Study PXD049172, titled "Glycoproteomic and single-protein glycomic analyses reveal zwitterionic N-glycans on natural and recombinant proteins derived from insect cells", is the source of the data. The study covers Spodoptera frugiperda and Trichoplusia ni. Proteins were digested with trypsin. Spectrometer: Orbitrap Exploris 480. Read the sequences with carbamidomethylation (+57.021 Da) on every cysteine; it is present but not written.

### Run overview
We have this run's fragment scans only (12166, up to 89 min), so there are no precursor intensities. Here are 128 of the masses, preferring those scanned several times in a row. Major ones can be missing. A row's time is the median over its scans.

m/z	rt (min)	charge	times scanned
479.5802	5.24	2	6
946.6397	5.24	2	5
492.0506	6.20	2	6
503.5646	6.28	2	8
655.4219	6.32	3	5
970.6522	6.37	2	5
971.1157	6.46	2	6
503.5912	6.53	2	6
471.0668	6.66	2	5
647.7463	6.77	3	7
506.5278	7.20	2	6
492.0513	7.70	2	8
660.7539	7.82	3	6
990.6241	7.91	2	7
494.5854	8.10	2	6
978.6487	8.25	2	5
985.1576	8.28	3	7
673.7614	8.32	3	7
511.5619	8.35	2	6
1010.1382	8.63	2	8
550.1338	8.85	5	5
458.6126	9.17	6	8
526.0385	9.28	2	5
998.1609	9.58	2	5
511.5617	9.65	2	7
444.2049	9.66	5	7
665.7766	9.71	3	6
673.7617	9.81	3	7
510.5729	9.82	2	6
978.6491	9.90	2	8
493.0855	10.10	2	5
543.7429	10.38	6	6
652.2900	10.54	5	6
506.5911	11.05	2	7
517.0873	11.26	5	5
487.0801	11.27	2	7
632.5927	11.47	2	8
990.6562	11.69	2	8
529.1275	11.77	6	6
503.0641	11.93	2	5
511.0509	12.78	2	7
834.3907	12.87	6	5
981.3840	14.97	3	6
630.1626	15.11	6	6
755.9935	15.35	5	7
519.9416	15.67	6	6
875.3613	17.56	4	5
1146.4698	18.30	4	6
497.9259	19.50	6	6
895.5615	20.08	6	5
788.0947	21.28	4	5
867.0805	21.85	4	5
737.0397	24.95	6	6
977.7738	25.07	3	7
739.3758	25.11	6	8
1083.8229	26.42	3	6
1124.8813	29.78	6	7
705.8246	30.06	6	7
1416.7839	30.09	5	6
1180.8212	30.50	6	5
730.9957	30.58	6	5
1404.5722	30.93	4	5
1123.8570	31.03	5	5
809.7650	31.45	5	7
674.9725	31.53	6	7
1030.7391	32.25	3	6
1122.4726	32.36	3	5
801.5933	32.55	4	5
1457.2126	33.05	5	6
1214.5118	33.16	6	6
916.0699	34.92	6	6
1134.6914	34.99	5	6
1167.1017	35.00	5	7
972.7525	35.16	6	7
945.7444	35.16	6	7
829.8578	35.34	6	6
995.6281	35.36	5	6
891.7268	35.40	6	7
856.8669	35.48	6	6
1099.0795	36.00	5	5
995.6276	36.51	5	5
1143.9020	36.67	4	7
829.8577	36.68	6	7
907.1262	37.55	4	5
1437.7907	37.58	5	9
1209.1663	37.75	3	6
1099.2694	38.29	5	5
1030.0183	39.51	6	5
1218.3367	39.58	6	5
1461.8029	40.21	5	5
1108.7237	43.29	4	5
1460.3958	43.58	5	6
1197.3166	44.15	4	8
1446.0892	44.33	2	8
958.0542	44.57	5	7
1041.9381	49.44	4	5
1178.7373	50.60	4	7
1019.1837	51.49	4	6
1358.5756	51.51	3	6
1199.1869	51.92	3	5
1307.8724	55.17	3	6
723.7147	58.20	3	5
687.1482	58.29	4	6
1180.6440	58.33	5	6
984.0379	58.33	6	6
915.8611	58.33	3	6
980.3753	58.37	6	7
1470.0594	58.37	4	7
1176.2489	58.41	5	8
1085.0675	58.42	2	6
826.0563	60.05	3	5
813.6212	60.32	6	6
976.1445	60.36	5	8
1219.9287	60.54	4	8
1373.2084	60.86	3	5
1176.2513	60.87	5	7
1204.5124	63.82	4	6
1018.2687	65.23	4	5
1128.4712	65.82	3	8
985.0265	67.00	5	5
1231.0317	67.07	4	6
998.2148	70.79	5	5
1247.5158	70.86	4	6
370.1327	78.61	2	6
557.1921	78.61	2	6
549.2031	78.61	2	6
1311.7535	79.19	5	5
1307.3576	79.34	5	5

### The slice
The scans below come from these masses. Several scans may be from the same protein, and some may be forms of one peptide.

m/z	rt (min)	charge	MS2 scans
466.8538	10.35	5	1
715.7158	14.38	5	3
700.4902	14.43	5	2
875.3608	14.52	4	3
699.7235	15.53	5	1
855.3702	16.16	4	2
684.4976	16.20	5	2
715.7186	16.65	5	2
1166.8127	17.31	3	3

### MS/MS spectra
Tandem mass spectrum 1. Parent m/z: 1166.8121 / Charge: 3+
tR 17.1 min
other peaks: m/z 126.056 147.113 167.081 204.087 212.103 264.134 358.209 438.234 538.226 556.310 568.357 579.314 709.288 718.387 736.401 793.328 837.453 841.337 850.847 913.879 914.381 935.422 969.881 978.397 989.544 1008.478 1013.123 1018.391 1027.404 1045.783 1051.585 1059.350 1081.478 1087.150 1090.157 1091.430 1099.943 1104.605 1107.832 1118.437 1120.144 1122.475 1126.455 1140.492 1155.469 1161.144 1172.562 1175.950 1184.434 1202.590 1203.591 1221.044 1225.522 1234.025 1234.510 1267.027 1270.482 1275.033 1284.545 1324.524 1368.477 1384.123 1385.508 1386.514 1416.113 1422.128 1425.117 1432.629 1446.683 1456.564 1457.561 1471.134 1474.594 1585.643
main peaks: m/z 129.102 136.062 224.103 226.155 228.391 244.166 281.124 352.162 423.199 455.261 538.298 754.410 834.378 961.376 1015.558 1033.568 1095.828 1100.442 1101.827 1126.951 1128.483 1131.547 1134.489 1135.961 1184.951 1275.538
Shortlist:
1. S(+79.97)GPGAAN(+0.98)GNHDGHDDAKNQENEAPVT(+79.97)PTTPNPK (85%)
Protein: Eukaryotic translation initiation factor 5 (LOC118267830, A0A9R0DP28)
Fragment annotation: 129.102 = y1-H2O, 147.113 = y1, 212.103 = int. PN, 224.103 = b3-H3PO4, 226.155 = y2-H2O, 244.166 = y2, 281.124 = b4-H3PO4, 352.162 = b5-H3PO4, 358.209 = y3, 423.199 = b6-H3PO4, 438.234 = y4-NH3, 455.261 = y4, 538.226 = b7-H3PO4, 538.298 = y5-H2O, 556.310 = y5, 709.288 = b9-H3PO4, 736.401 = y7-H2O, 754.410 = y7, 837.453 = y8-H3PO4, 913.879 = b19-H3PO4^2, 914.381 = b19-H3PO4^2 iso1, 935.422 = y8, 961.376 = b11-H3PO4, 978.397 = b20-H3PO4^2, 1008.478 = y18^2, 1018.391 = b12-H3PO4, 1033.568 = y10-H3PO4, 1059.350 = b11, 1099.943 = b22-H3PO4^2, 1104.605 = y11-H3PO4, 1131.547 = y10, 1155.469 = b13-H3PO4, 1161.144 = p-NH3^3, 1202.590 = y11, 1203.591 = y11 iso1, 1270.482 = b14-H3PO4, 1385.508 = b15-H3PO4, 1386.514 = b15-H3PO4 iso1

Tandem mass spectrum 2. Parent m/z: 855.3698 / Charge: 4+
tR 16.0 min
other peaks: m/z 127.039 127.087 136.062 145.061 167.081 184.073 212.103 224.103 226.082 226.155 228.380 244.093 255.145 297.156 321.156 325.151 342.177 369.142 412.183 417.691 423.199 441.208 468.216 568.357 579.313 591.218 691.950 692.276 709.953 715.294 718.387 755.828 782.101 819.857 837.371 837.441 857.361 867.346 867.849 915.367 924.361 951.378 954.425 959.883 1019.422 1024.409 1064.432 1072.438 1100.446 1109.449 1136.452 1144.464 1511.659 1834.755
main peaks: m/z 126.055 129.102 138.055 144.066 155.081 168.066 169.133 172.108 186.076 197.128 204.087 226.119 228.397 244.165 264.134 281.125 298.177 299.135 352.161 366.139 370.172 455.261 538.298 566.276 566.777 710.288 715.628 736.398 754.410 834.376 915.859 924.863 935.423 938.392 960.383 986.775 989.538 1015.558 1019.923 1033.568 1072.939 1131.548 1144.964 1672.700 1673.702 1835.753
Shortlist:
1. SGPGAAN(+0.98)GNHDGHDDAKNQENEAPVTPT(+79.97)TPNPK (35%)
2. SGPGAANGNHDGHDDAKN(+0.98)QENEAPVTPT(+79.97)TPNPK (15%)
3. SGPGAANGNHDGHDDAKNQEN(+0.98)EAPVTPT(+79.97)TPNPK (15%)
4. SGPGAANGN(+0.98)HDGHDDAKNQENEAPVTPT(+79.97)TPNPK (10%)
Protein: Eukaryotic translation initiation factor 5 (LOC118267830, A0A9R0DP28), if the peptide is right
Fragment annotation (best match): 129.102 = y1-H2O, 145.061 = b2, 212.103 = int. GPG, 224.103 = b3-H2O, 226.119 = int. PGA, 226.155 = y2-H2O, 244.093 = int. AN(+0.98)G, 244.165 = y2, 281.125 = b4-H2O, 297.156 = int. PGAA, 298.177 = int. PVT, 299.135 = b4, 342.177 = a5, 352.161 = b5-H2O, 370.172 = b5, 412.183 = int. NEAP, 417.691 = y7^2, 423.199 = b6-H2O, 441.208 = b6, 455.261 = y4, 468.216 = y8^2, 538.298 = y5-H2O, 566.276 = y10^2, 566.777 = y10^2 iso1, 591.218 = int. PT(+79.97)TPN, 736.398 = y7-H3PO4, 834.376 = y7, 837.441 = y8-H3PO4, 935.423 = y8, 1033.568 = y10-H3PO4, 1131.548 = y10, 1144.464 = b23^2, 1144.964 = b23^2 iso1

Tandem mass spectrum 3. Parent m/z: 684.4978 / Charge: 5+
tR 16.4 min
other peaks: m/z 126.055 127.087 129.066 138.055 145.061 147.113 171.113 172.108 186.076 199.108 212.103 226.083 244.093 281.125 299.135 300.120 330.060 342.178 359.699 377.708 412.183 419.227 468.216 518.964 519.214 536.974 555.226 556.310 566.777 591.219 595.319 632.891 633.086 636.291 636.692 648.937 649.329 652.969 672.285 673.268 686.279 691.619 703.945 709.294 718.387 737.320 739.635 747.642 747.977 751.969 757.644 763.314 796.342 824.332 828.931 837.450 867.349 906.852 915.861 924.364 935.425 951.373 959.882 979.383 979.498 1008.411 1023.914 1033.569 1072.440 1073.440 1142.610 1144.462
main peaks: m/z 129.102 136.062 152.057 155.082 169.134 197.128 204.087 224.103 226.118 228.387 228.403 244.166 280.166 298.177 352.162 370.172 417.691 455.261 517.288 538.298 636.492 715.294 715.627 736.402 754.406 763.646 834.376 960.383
Relative to scan 1, the neutral mass is about 79.96 Da lighter. Shared peaks include scan 1's y1, y2, y4, y5 and y8. Shifted by that mass: that scan's b11 to 979.383.
Shortlist:
1. SGPGAAN(+0.98)GNHDGHDDAKNQENEAPVTPT(+79.97)TPNPK (60%)
2. SGPGAANGN(+0.98)HDGHDDAKNQENEAPVTPT(+79.97)TPNPK (15%)
3. SGPGAANGNHDGHDDAKN(+0.98)QENEAPVTPT(+79.97)TPNPK (5%)
4. SGPGAANGNHDGHDDAKNQEN(+0.98)EAPVTPT(+79.97)TPNPK (5%)
Protein: Eukaryotic translation initiation factor 5 (LOC118267830, A0A9R0DP28)
Fragment annotation (best match): 129.102 = y1-H2O, 145.061 = b2, 147.113 = y1, 212.103 = int. GPG, 224.103 = b3-H2O, 226.118 = int. PGA, 244.093 = int. AN(+0.98)G, 244.166 = y2, 280.166 = int. PVT-H2O, 281.125 = b4-H2O, 298.177 = int. PVT, 299.135 = b4, 342.178 = a5, 352.162 = b5-H2O, 370.172 = b5, 412.183 = int. NEAP, 417.691 = y7^2, 419.227 = y8-H3PO4^2, 455.261 = y4, 468.216 = y8^2, 517.288 = y10-H3PO4^2, 538.298 = y5-H2O, 556.310 = y5, 591.219 = int. PT(+79.97)TPN, 709.294 = b9-H2O, 736.402 = y7-H3PO4, 737.320 = y6, 739.635 = b22^3, 763.314 = b23^3, 834.376 = y7, 837.450 = y8-H3PO4, 935.425 = y8, 979.383 = b11, 1033.569 = y10-H3PO4, 1144.462 = b23^2

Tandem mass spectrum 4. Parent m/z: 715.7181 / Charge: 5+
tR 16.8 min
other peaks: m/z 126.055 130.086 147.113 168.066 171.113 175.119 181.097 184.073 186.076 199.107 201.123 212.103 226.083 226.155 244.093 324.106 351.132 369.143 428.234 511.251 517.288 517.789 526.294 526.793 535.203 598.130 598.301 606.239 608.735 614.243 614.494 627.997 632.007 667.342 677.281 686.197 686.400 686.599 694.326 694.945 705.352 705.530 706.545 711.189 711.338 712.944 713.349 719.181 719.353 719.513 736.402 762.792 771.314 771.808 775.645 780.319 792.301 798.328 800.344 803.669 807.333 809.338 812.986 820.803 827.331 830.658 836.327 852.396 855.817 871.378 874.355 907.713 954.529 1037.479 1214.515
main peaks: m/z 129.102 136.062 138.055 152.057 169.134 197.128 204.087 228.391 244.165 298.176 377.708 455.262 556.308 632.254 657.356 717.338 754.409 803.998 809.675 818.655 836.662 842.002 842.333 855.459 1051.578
Against scan 1, the neutral mass is about 76.14 Da heavier. The peaks in common include that scan's y1, y2, y4, y5 and y7.
Shortlist:
1. RS(+79.97)GPGAAN(+0.98)GNHDGHDDAKNQENEAPVTPTTPNPK (90%)
Protein: Eukaryotic translation initiation factor 5 (LOC118267830, A0A9R0DP28)
Fragment annotation: 129.102 = y1-H2O, 130.086 = y1-NH3, 147.113 = y1, 212.103 = int. GPG, 226.155 = y2-H2O, 244.093 = int. AN(+0.98)G, 244.165 = y2, 298.176 = int. PVT, 324.106 = b2, 377.708 = y7^2, 428.234 = y8^2, 455.262 = y4, 511.251 = int. PTTPN, 517.288 = y10-H2O^2, 526.294 = y10^2, 535.203 = b5, 556.308 = y5, 606.239 = b6, 657.356 = y6, 677.281 = b7, 694.326 = b8-H3PO4, 736.402 = y7-H2O, 754.409 = y7, 762.792 = b15^2, 771.314 = b16-H3PO4^2, 792.301 = b8, 842.002 = b24^3, 842.333 = b24^3 iso1, 855.459 = y8, 855.817 = b17^2, 874.355 = b25^3, 954.529 = y9, 1051.578 = y10

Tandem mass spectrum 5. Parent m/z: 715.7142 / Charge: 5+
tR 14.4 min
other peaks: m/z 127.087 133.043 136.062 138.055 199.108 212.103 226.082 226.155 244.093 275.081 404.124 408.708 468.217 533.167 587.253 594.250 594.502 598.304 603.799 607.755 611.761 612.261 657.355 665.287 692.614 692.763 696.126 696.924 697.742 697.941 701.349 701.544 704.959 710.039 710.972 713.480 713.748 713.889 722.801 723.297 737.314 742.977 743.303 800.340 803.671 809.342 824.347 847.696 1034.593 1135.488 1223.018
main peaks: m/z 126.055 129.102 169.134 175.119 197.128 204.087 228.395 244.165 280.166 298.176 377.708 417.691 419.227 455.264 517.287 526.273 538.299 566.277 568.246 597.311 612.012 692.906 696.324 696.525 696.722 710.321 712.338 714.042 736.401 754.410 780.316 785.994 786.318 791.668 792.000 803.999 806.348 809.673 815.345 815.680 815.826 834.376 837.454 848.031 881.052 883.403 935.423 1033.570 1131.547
Relative to scan 1, this peptide measures about 76.12 Da heavier. Recurring here: scan 1's y2, y4, y8 and y10. Moved by the same mass: scan 1's b11 to 1135.488 (b12 here).
Shortlist:
1. RSGPGAAN(+0.98)GNHDGHDDAKNQENEAPVTPT(+79.97)TPNPK (90%)
Protein: Eukaryotic translation initiation factor 5 (LOC118267830, A0A9R0DP28)
Fragment annotation: 129.102 = y1-H2O, 212.103 = int. GPG, 226.155 = y2-H2O, 244.093 = int. AN(+0.98)G, 244.165 = y2, 280.166 = int. PVT-H2O, 298.176 = int. PVT, 417.691 = y7^2, 419.227 = y8-H3PO4^2, 455.264 = y4, 468.217 = y8^2, 517.287 = y10-H3PO4^2, 526.273 = b6, 538.299 = y5-H2O, 566.277 = y10^2, 568.246 = b12^2, 597.311 = b7, 665.287 = b14^2, 696.126 = p-H3PO4^5, 696.324 = p-H3PO4^5 iso1, 696.525 = p-H3PO4^5 iso2, 696.722 = p-H3PO4^5 iso3, 712.338 = b8, 722.801 = b15^2, 723.297 = b15^2 iso1, 736.401 = y7-H3PO4, 780.316 = b16^2, 791.668 = b23^3, 792.000 = b23^3 iso1, 815.345 = b24^3, 815.680 = b24^3 iso1, 815.826 = b17^2, 834.376 = y7, 837.454 = y8-H3PO4, 847.696 = b25^3, 848.031 = b25^3 iso1, 883.403 = b10, 935.423 = y8, 1033.570 = y10-H3PO4, 1131.547 = y10, 1135.488 = b12

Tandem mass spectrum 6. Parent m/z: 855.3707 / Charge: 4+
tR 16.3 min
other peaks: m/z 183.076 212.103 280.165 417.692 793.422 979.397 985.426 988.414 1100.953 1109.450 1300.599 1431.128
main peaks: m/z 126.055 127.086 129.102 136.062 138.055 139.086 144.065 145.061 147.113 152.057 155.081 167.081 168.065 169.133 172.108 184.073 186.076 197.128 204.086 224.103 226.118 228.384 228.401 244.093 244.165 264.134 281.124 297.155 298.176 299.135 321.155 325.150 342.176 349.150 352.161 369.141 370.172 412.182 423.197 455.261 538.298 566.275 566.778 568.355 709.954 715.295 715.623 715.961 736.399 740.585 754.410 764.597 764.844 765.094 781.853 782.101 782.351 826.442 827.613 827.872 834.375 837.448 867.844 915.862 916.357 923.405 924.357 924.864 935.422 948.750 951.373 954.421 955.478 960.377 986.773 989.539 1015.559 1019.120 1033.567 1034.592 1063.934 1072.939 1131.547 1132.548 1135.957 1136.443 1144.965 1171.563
Shortlist:
1. SGPGAANGNHDGHDDAKNQENEAPVTPTT(+79.97)PNPK selected as M+1 (60%)
2. SGPGAAN(+0.98)GNHDGHDDAKNQENEAPVTPT(+79.97)TPNPK (15%)
Protein: Eukaryotic translation initiation factor 5 (LOC118267830, A0A9R0DP28), if the peptide is right
Fragment annotation (best match): 129.102 = y1-H2O, 145.061 = b2, 147.113 = y1, 212.103 = int. GPG, 224.103 = b3-H2O, 226.118 = int. PGA, 244.165 = y2, 280.165 = int. PVT-H2O, 281.124 = b4-H2O, 297.155 = int. PGAA, 298.176 = int. PVT, 299.135 = b4, 342.176 = a5, 352.161 = b5-H2O, 370.172 = b5, 412.182 = int. NEAP, 417.692 = y7^2, 423.197 = b6-H2O, 455.261 = y4, 538.298 = y5-H3PO4, 566.275 = y10^2, 566.778 = y10^2 iso1, 736.399 = y7-H3PO4, 834.375 = y7, 837.448 = y8-H3PO4, 935.422 = y8, 988.414 = b29^3, 1033.567 = y10-H3PO4, 1131.547 = y10, 1132.548 = y10 iso1, 1171.563 = y22-H3PO4^2

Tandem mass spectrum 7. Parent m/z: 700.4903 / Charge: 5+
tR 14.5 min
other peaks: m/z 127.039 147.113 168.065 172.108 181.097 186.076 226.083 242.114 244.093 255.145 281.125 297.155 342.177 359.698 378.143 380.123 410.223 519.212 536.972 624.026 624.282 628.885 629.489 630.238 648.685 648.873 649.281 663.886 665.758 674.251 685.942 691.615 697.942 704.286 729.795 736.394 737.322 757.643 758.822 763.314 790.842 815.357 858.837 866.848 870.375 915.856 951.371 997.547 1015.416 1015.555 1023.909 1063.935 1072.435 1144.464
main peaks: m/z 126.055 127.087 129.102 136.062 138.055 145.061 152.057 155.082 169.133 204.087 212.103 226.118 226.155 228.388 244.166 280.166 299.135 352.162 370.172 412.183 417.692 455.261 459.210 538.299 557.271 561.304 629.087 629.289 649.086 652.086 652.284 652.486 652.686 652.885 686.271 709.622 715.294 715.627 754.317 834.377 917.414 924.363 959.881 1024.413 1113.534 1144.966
Shortlist:
1. SGPGAAN(+0.98)GNHDGHDDAKNQENEAPVT(+79.97)PT(+79.97)TPNPK (50%)
2. SGPGAANGNHDGHDDAKNQENEAPVT(+79.97)PTT(+79.97)PNPK selected as M+1 (10%)
3. SGPGAANGNHDGHDDAKN(+0.98)QENEAPVT(+79.97)PT(+79.97)TPNPK (10%)
4. SGPGAANGN(+0.98)HDGHDDAKNQENEAPVT(+79.97)PT(+79.97)TPNPK (10%)
Protein: Eukaryotic translation initiation factor 5 (LOC118267830, A0A9R0DP28), if the peptide is right
Fragment annotation (best match): 129.102 = y1-H2O, 145.061 = b2, 147.113 = y1, 212.103 = int. GPG, 226.118 = int. PGA, 226.155 = y2-H2O, 242.114 = b3, 244.093 = int. AN(+0.98)G, 244.166 = y2, 281.125 = b4-H2O, 297.155 = int. PGAA, 299.135 = b4, 342.177 = a5, 352.162 = b5-H2O, 370.172 = b5, 378.143 = int. PVT(+79.97), 380.123 = int. PT(+79.97)T, 412.183 = int. NEAP, 417.692 = y7^2, 455.261 = y4, 459.210 = y8-H3PO4^2, 538.299 = y5-H2O, 557.271 = y10-H3PO4^2, 736.394 = y7-H3PO4, 737.322 = y6, 754.317 = y13-H2O^2, 763.314 = y13^2, 834.377 = y7, 917.414 = y8-H3PO4, 1113.534 = y10-H3PO4, 1144.464 = b23^2, 1144.966 = b23^2 iso1

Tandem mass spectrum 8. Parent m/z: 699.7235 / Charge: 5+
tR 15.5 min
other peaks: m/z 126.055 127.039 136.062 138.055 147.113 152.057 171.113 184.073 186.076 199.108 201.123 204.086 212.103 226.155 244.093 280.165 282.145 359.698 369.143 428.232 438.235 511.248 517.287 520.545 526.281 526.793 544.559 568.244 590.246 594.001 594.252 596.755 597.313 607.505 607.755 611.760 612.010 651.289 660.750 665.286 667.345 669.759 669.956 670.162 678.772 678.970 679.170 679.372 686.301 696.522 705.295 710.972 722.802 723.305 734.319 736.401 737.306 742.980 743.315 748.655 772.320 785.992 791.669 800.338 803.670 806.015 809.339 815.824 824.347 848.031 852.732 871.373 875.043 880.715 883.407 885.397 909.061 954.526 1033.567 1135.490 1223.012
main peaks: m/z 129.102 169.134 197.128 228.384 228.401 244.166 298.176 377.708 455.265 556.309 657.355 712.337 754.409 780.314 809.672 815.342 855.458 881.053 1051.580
Compared with scan 5, this peptide measures about 79.95 Da lighter. Shared peaks include scan 5's b14^2, b15^2, b16^2, b17^2, b23^3, b24^3, y2 and y4. Moved by the same mass, divided by the ion's charge: that scan's y7 to 754.409, y7^2 to 377.708, y8 to 855.458, y8^2 to 428.232, y10 to 1051.580.
Shortlist:
1. RSGPGAAN(+0.98)GNHDGHDDAKNQENEAPVTPTTPNPK (98%)
Protein: Eukaryotic translation initiation factor 5 (LOC118267830, A0A9R0DP28)
Fragment annotation: 129.102 = y1-H2O, 147.113 = y1, 169.134 = int. PV-CO, 171.113 = int. TP-CO, 197.128 = int. PV, 199.108 = int. TP, 201.123 = int. VT, 212.103 = int. PN, 226.155 = y2-H2O, 244.093 = int. EN, 244.166 = y2, 280.165 = int. PVT-H2O, 298.176 = int. PVT, 377.708 = y7^2, 428.232 = y8^2, 438.235 = y4-NH3, 455.265 = y4, 511.248 = int. PTTPN, 517.287 = y10-H2O^2, 520.545 = b16^3, 526.281 = b6, 556.309 = y5, 568.244 = b12^2, 596.755 = b13^2, 597.313 = b7, 657.355 = y6, 665.286 = b14^2, 712.337 = b8, 722.802 = b15^2, 723.305 = b15^2 iso1, 736.401 = y7-H2O, 748.655 = b22^3, 754.409 = y7, 780.314 = b16^2, 791.669 = b23^3, 815.342 = b24^3, 815.824 = b17^2, 855.458 = y8, 871.373 = b18-NH3^2, 880.715 = b26^3, 883.407 = b10, 954.526 = y9, 1033.567 = y10-H2O, 1051.580 = y10, 1135.490 = b12

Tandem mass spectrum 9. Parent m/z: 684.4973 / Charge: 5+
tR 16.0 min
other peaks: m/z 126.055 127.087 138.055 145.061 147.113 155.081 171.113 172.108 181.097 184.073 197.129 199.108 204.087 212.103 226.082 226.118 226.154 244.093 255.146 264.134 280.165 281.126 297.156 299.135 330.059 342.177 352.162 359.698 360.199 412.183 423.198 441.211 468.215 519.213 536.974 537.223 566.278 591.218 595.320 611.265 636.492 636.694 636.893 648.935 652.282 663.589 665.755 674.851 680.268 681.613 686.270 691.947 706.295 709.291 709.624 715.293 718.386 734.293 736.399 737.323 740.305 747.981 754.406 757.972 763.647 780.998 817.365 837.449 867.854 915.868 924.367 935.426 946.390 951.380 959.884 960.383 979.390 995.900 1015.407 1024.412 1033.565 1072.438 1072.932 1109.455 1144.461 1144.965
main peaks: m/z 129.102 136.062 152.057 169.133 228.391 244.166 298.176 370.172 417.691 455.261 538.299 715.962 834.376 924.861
Relative to scan 1, the neutral mass is about 79.96 Da lighter. The peaks in common include scan 1's y1, y2, y4 and y8. Shifted by that mass: that scan's b11 to 979.390.
Shortlist:
1. SGPGAAN(+0.98)GNHDGHDDAKNQENEAPVTPTT(+79.97)PNPK (50%)
2. SGPGAANGN(+0.98)HDGHDDAKNQENEAPVTPTT(+79.97)PNPK (20%)
3. SGPGAANGNHDGHDDAKNQEN(+0.98)EAPVTPTT(+79.97)PNPK (10%)
4. SGPGAANGNHDGHDDAKN(+0.98)QENEAPVTPTT(+79.97)PNPK (5%)
Protein: Eukaryotic translation initiation factor 5 (LOC118267830, A0A9R0DP28)
Fragment annotation (best match): 129.102 = y1-H2O, 145.061 = b2, 147.113 = y1, 212.103 = int. GPG, 226.118 = int. PGA, 226.154 = y2-H2O, 244.093 = int. AN(+0.98)G, 244.166 = y2, 280.165 = int. PVT-H2O, 281.126 = b4-H2O, 297.156 = int. PGAA, 298.176 = int. PVT, 299.135 = b4, 342.177 = a5, 352.162 = b5-H2O, 370.172 = b5, 412.183 = int. NEAP, 417.691 = y7^2, 423.198 = b6-H2O, 441.211 = b6, 455.261 = y4, 468.215 = y8^2, 538.299 = y5-H3PO4, 566.278 = y10^2, 591.218 = int. PTT(+79.97)PN, 709.291 = b9-H2O, 736.399 = y7-H3PO4, 737.323 = y6, 834.376 = y7, 837.449 = y8-H3PO4, 935.426 = y8, 979.390 = b11, 1033.565 = y10-H3PO4, 1144.461 = b23^2, 1144.965 = b23^2 iso1

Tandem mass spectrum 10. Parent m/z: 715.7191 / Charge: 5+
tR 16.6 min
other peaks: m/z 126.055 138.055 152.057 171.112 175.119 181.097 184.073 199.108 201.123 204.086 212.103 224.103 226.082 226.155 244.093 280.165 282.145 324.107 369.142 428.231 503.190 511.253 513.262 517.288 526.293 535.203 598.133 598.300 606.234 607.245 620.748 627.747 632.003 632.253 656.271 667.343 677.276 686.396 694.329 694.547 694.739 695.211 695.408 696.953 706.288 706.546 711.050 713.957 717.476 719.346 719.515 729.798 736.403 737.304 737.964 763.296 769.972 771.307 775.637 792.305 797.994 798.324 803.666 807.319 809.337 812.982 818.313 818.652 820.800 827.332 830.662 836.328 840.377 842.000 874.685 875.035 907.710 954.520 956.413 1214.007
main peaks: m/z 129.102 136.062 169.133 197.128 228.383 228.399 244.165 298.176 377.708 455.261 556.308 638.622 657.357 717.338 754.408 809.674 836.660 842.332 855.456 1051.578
Same precursor as scan 4 and at about the same time. Recurring here: that scan's y6, y7, y7^2, y8, y8^2, y9, y10 and y10^2.
Shortlist:
1. RS(+79.97)GPGAAN(+0.98)GNHDGHDDAKNQENEAPVTPTTPNPK (90%)
Protein: Eukaryotic translation initiation factor 5 (LOC118267830, A0A9R0DP28)
Fragment annotation: 129.102 = y1-H2O, 212.103 = int. GPG, 226.155 = y2-H2O, 244.093 = int. AN(+0.98)G, 244.165 = y2, 280.165 = int. PVT-H2O, 298.176 = int. PVT, 324.107 = b2, 377.708 = y7^2, 428.231 = y8^2, 455.261 = y4, 511.253 = int. PTTPN, 517.288 = y10-H2O^2, 526.293 = y10^2, 535.203 = b5, 556.308 = y5, 606.234 = b6, 657.357 = y6, 677.276 = b7, 694.329 = b8-H3PO4, 736.403 = y7-H2O, 754.408 = y7, 771.307 = b16-H3PO4^2, 792.305 = b8, 818.313 = b23^3, 818.652 = b23^3 iso1, 842.000 = b24^3, 855.456 = y8, 954.520 = y9, 1051.578 = y10

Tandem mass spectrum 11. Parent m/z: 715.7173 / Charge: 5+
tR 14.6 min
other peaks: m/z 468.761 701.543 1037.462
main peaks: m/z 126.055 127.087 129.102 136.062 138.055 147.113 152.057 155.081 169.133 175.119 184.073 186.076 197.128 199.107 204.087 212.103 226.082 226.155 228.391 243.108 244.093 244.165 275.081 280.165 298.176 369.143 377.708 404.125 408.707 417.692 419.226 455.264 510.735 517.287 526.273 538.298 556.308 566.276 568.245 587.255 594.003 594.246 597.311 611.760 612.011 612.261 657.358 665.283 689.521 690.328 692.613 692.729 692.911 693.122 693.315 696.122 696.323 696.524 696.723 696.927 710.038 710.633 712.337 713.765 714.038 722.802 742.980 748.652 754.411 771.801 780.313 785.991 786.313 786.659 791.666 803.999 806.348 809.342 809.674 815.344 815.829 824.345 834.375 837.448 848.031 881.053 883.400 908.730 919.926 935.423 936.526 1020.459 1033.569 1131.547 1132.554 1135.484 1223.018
The same precursor as scan 4, but 2 min earlier. A modification may sit on another residue here, which would move the fragments between the two sites. Recurring here: scan 4's y1, y2, y4, y5, y6, y7 and y7^2.
Shortlist:
1. RSGPGAAN(+0.98)GNHDGHDDAKNQENEAPVT(+79.97)PTTPNPK (90%)
Protein: Eukaryotic translation initiation factor 5 (LOC118267830, A0A9R0DP28)
Fragment annotation: 129.102 = y1-H2O, 147.113 = y1, 212.103 = int. GPG, 226.155 = y2-H2O, 244.093 = int. AN(+0.98)G, 244.165 = y2, 377.708 = y7^2, 419.226 = y8-H3PO4^2, 455.264 = y4, 468.761 = y9-H3PO4^2, 510.735 = b11^2, 517.287 = y10-H3PO4^2, 526.273 = b6, 538.298 = y5-H2O, 556.308 = y5, 566.276 = y10^2, 568.245 = b12^2, 597.311 = b7, 657.358 = y6, 665.283 = b14^2, 696.122 = p-H3PO4^5, 696.323 = p-H3PO4^5 iso1, 696.524 = p-H3PO4^5 iso2, 696.723 = p-H3PO4^5 iso3, 710.633 = b21^3, 712.337 = b8, 722.802 = b15^2, 748.652 = b22^3, 754.411 = y7, 771.801 = b16-NH3^2, 780.313 = b16^2, 791.666 = b23^3, 815.344 = b24^3, 815.829 = b17^2, 837.448 = y8-H3PO4, 883.400 = b10, 935.423 = y8, 1020.459 = b11, 1033.569 = y10-H3PO4, 1131.547 = y10, 1132.554 = y10 iso1, 1135.484 = b12

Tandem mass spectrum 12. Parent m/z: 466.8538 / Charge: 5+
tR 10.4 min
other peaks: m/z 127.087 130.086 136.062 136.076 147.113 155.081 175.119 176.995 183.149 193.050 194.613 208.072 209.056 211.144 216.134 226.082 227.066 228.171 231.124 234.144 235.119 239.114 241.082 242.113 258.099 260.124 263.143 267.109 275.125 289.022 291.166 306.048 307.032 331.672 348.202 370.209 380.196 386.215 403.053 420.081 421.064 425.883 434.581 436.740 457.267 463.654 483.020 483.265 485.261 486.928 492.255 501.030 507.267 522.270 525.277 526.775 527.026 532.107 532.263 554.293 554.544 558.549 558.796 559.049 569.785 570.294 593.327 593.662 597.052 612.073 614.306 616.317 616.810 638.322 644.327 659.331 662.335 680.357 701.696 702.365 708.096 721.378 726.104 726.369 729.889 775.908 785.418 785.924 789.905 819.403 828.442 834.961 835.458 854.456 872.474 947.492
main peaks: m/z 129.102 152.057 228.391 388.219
Shortlist:
1. VKQEEEAIKHHKPLHHPGSK selected as M+1 (55%)
2. VKQ(+0.98)EEEAIKHHKPLHHPGSK (25%)
Protein: Nucleobindin-2 isoform X1 (LOC118282307, A0A9R0DL69), if the peptide is right
Fragment annotation (best match): 129.102 = y1-H2O, 130.086 = y1-NH3, 147.113 = y1, 194.613 = y4^2, 211.144 = b2-NH3, 216.134 = y2-H2O, 228.171 = b2, 234.144 = y2, 242.113 = int. PGS, 263.143 = y5^2, 291.166 = y3, 331.672 = y6^2, 348.202 = int. PLH, 370.209 = y4-H2O, 388.219 = y4, 436.740 = y8^2, 485.261 = int. PLHH, 507.267 = y5-H2O, 525.277 = y5, 644.327 = y6-H2O, 662.335 = y6, 854.456 = y8-H2O, 872.474 = y8

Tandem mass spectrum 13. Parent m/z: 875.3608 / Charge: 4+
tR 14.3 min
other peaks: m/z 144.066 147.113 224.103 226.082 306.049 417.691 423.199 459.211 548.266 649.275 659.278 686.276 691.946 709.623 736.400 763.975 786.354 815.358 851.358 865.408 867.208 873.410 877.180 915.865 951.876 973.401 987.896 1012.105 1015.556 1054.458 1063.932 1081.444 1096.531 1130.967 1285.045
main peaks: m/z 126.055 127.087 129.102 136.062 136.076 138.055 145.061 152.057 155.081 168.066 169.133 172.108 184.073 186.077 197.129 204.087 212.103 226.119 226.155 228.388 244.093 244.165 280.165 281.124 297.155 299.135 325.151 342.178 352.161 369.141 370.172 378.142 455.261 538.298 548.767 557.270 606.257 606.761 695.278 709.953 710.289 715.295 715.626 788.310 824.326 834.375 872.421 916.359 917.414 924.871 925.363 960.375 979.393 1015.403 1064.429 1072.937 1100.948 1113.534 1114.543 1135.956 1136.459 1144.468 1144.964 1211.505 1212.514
Same neutral mass as scan 1, at another charge, but 3 min earlier. A modification may sit on another residue here, which would move the fragments between the two sites. Recurring here: that scan's y1, y2 and y4.
Shortlist:
1. SGPGAAN(+0.98)GNHDGHDDAKNQENEAPVT(+79.97)PT(+79.97)TPNPK (50%)
2. SGPGAANGN(+0.98)HDGHDDAKNQENEAPVT(+79.97)PT(+79.97)TPNPK (10%)
3. SGPGAANGNHDGHDDAKNQENEAPVT(+79.97)PTT(+79.97)PNPK selected as M+1 (10%)
4. SGPGAANGNHDGHDDAKN(+0.98)QENEAPVT(+79.97)PT(+79.97)TPNPK (10%)
Protein: Eukaryotic translation initiation factor 5 (LOC118267830, A0A9R0DP28), if the peptide is right
Fragment annotation (best match): 129.102 = y1-H2O, 145.061 = b2, 147.113 = y1, 212.103 = int. GPG, 224.103 = b3-H2O, 226.119 = int. PGA, 226.155 = y2-H2O, 244.093 = int. AN(+0.98)G, 244.165 = y2, 281.124 = b4-H2O, 297.155 = int. PGAA, 299.135 = b4, 342.178 = a5, 352.161 = b5-H2O, 370.172 = b5, 378.142 = int. PVT(+79.97), 417.691 = y7^2, 423.199 = b6-H2O, 455.261 = y4, 459.211 = y8-H3PO4^2, 538.298 = y5-H2O, 557.270 = y10-H3PO4^2, 606.257 = y10^2, 606.761 = y10^2 iso1, 736.400 = y7-H3PO4, 834.375 = y7, 917.414 = y8-H3PO4, 979.393 = b11, 1113.534 = y10-H3PO4, 1114.543 = y10-H3PO4 iso1, 1135.956 = b23-NH3^2, 1136.459 = b23-NH3^2 iso1, 1144.468 = b23^2, 1144.964 = b23^2 iso1, 1211.505 = y10, 1212.514 = y10 iso1

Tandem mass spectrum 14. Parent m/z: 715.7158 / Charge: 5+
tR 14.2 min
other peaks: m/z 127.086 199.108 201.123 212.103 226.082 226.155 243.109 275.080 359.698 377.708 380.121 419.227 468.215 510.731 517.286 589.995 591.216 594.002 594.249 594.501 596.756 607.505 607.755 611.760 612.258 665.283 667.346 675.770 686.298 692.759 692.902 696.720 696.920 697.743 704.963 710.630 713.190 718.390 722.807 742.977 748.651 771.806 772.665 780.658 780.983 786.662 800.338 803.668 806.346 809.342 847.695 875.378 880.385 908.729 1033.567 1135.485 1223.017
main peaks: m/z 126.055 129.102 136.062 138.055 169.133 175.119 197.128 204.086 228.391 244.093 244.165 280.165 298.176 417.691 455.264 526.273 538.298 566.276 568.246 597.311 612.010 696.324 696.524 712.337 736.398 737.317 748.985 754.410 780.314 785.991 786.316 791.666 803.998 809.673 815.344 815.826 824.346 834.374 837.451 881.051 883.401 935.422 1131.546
Same precursor as scan 11 and at about the same time. A modification may sit on another residue here, which would move the fragments between the two sites. Recurring here: that scan's b22^3, b23^3, b24^3, y2, y4, y8, y10 and y10^2.
Shortlist:
1. RSGPGAAN(+0.98)GNHDGHDDAKNQENEAPVTPTT(+79.97)PNPK (90%)
Protein: Eukaryotic translation initiation factor 5 (LOC118267830, A0A9R0DP28)
Fragment annotation: 129.102 = y1-H2O, 169.133 = int. PV-CO, 197.128 = int. PV, 199.108 = int. TP, 201.123 = int. VT, 212.103 = int. PN, 226.082 = int. EN-H2O, 226.155 = y2-H2O, 243.109 = int. NQ, 244.093 = int. EN, 244.165 = y2, 280.165 = int. PVT-H2O, 298.176 = int. PVT, 380.121 = int. PTT(+79.97), 417.691 = y7^2, 419.227 = y8-H3PO4^2, 455.264 = y4, 468.215 = y8^2, 510.731 = b11^2, 517.286 = y10-H3PO4^2, 526.273 = b6, 538.298 = y5-H3PO4, 566.276 = y10^2, 568.246 = b12^2, 591.216 = int. PTT(+79.97)PN, 596.756 = b13^2, 597.311 = b7, 665.283 = b14^2, 710.630 = b21^3, 712.337 = b8, 722.807 = b15^2, 736.398 = y7-H3PO4, 737.317 = y6, 748.651 = b22^3, 748.985 = b22^3 iso1, 771.806 = b16-NH3^2, 780.314 = b16^2, 791.666 = b23^3, 815.344 = b24^3, 815.826 = b17^2, 834.374 = y7, 837.451 = y8-H3PO4, 847.695 = b25^3, 883.401 = b10, 935.422 = y8, 1033.567 = y10-H3PO4, 1131.546 = y10, 1135.485 = b12

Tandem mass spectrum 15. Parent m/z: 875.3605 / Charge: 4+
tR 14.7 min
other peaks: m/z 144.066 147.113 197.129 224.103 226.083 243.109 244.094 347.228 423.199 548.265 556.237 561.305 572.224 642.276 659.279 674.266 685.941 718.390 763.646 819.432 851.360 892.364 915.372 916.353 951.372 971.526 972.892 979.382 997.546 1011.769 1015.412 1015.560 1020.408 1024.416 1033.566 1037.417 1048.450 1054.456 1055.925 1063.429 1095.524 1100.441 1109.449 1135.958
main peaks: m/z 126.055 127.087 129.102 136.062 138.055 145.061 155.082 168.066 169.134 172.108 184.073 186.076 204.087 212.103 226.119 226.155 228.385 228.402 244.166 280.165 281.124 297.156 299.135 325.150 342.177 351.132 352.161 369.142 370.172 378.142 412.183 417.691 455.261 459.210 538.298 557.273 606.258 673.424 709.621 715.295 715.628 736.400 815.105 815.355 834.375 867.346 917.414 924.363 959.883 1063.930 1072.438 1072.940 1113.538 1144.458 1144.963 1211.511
The same neutral mass as scan 1, at another charge, but 2 min earlier. A modification may sit on another residue here, which would move the fragments between the two sites. The peaks in common include that scan's y1, y2 and y4.
Shortlist:
1. SGPGAAN(+0.98)GNHDGHDDAKNQENEAPVT(+79.97)PT(+79.97)TPNPK (85%)
Protein: Eukaryotic translation initiation factor 5 (LOC118267830, A0A9R0DP28)
Fragment annotation: 129.102 = y1-H2O, 145.061 = b2, 147.113 = y1, 212.103 = int. GPG, 224.103 = b3-H2O, 226.119 = int. PGA, 226.155 = y2-H2O, 244.094 = int. AN(+0.98)G, 244.166 = y2, 281.124 = b4-H2O, 297.156 = int. PGAA, 299.135 = b4, 342.177 = a5, 352.161 = b5-H2O, 370.172 = b5, 378.142 = int. PVT(+79.97), 412.183 = int. NEAP, 417.691 = y7^2, 423.199 = b6-H2O, 455.261 = y4, 459.210 = y8-H3PO4^2, 538.298 = y5-H2O, 556.237 = b7, 557.273 = y10-H3PO4^2, 606.258 = y10^2, 736.400 = y7-H3PO4, 834.375 = y7, 917.414 = y8-H3PO4, 979.382 = b11, 1048.450 = y18^2, 1100.441 = b22-NH3^2, 1113.538 = y10-H3PO4, 1135.958 = b23-NH3^2, 1144.458 = b23^2, 1144.963 = b23^2 iso1, 1211.511 = y10

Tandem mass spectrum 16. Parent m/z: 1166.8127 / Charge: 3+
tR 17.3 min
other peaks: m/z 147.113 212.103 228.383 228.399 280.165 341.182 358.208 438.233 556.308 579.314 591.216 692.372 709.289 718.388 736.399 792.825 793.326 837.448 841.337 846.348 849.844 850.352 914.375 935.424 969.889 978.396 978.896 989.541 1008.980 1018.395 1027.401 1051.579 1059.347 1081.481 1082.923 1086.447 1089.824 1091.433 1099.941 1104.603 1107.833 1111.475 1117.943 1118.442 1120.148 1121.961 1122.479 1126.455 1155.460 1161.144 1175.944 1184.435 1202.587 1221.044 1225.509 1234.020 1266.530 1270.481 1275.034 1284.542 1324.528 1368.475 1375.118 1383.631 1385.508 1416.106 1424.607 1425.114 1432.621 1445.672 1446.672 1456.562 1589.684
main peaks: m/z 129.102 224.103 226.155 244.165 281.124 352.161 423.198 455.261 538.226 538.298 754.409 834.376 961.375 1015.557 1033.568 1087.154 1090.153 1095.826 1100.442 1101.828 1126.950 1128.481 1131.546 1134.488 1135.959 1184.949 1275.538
The same precursor as scan 1 and at about the same time. Shared peaks include scan 1's y2, y3, y4, y5, y7, y8, y10 and y11.
Shortlist:
1. S(+79.97)GPGAAN(+0.98)GNHDGHDDAKNQENEAPVT(+79.97)PTTPNPK (80%)
2. S(+79.97)GPGAANGN(+0.98)HDGHDDAKNQENEAPVT(+79.97)PTTPNPK (5%)
Protein: Eukaryotic translation initiation factor 5 (LOC118267830, A0A9R0DP28)
Fragment annotation (best match): 129.102 = y1-H2O, 147.113 = y1, 212.103 = int. PN, 224.103 = b3-H3PO4, 226.155 = y2-H2O, 244.165 = y2, 281.124 = b4-H3PO4, 341.182 = y3-NH3, 352.161 = b5-H3PO4, 358.208 = y3, 423.198 = b6-H3PO4, 438.233 = y4-NH3, 455.261 = y4, 538.226 = b7-H3PO4, 538.298 = y5-H2O, 556.308 = y5, 709.289 = b9-H3PO4, 736.399 = y7-H2O, 754.409 = y7, 792.825 = b17-H3PO4^2, 793.326 = b17-H3PO4^2 iso1, 837.448 = y8-H3PO4, 846.348 = b10-H3PO4, 849.844 = b18-H3PO4^2, 850.352 = b18-H3PO4^2 iso1, 935.424 = y8, 961.375 = b11-H3PO4, 978.396 = b20-H3PO4^2, 978.896 = b20-H3PO4^2 iso1, 1018.395 = b12-H3PO4, 1033.568 = y10-H3PO4, 1059.347 = b11, 1099.941 = b22-H3PO4^2, 1100.442 = b22-H3PO4^2 iso1, 1104.603 = y11-H3PO4, 1131.546 = y10, 1155.460 = b13-H3PO4, 1161.144 = p-NH3^3, 1175.944 = b23-NH3^2, 1202.587 = y11, 1270.481 = b14-H3PO4, 1385.508 = b15-H3PO4, 1445.672 = y13, 1446.672 = y13 iso1

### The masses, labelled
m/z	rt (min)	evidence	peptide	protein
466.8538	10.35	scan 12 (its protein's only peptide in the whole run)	VKQEEEAIKHHKPLHHPGSK selected as M+1 (uncertain)	Nucleobindin-2 isoform X1 (A0A9R0DL69), if the peptide is right (rests on one peptide)
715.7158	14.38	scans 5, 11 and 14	RSGPGAAN(+0.98)GNHDGHDDAKNQENEAPVTPTT(+79.97)PNPK	Eukaryotic translation initiation factor 5 (A0A9R0DP28)
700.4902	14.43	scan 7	SGPGAAN(+0.98)GNHDGHDDAKNQENEAPVT(+79.97)PT(+79.97)TPNPK (only a guess)	Eukaryotic translation initiation factor 5 (A0A9R0DP28), if the peptide is right
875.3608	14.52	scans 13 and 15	SGPGAAN(+0.98)GNHDGHDDAKNQENEAPVT(+79.97)PT(+79.97)TPNPK	Eukaryotic translation initiation factor 5 (A0A9R0DP28)
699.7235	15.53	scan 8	RSGPGAAN(+0.98)GNHDGHDDAKNQENEAPVTPTTPNPK	Eukaryotic translation initiation factor 5 (A0A9R0DP28)
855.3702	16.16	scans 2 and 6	SGPGAANGNHDGHDDAKNQENEAPVTPTT(+79.97)PNPK selected as M+1 (uncertain)	Eukaryotic translation initiation factor 5 (A0A9R0DP28), if the peptide is right
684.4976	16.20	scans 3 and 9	SGPGAAN(+0.98)GNHDGHDDAKNQENEAPVTPT(+79.97)TPNPK (uncertain)	Eukaryotic translation initiation factor 5 (A0A9R0DP28)
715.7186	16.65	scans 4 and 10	RS(+79.97)GPGAAN(+0.98)GNHDGHDDAKNQENEAPVTPTTPNPK	Eukaryotic translation initiation factor 5 (A0A9R0DP28)
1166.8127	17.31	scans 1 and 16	S(+79.97)GPGAAN(+0.98)GNHDGHDDAKNQENEAPVT(+79.97)PTTPNPK	Eukaryotic translation initiation factor 5 (A0A9R0DP28)

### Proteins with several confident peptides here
- Scans 1, 3, 4, 5, 8, 9, 10, 11, 14, 15 and 16: 2 peptides of Eukaryotic translation initiation factor 5 (LOC118267830, A0A9R0DP28). These scans cover residues 173-206 of its 462 residues. Scans 2, 6, 7 and 13 may belong here too.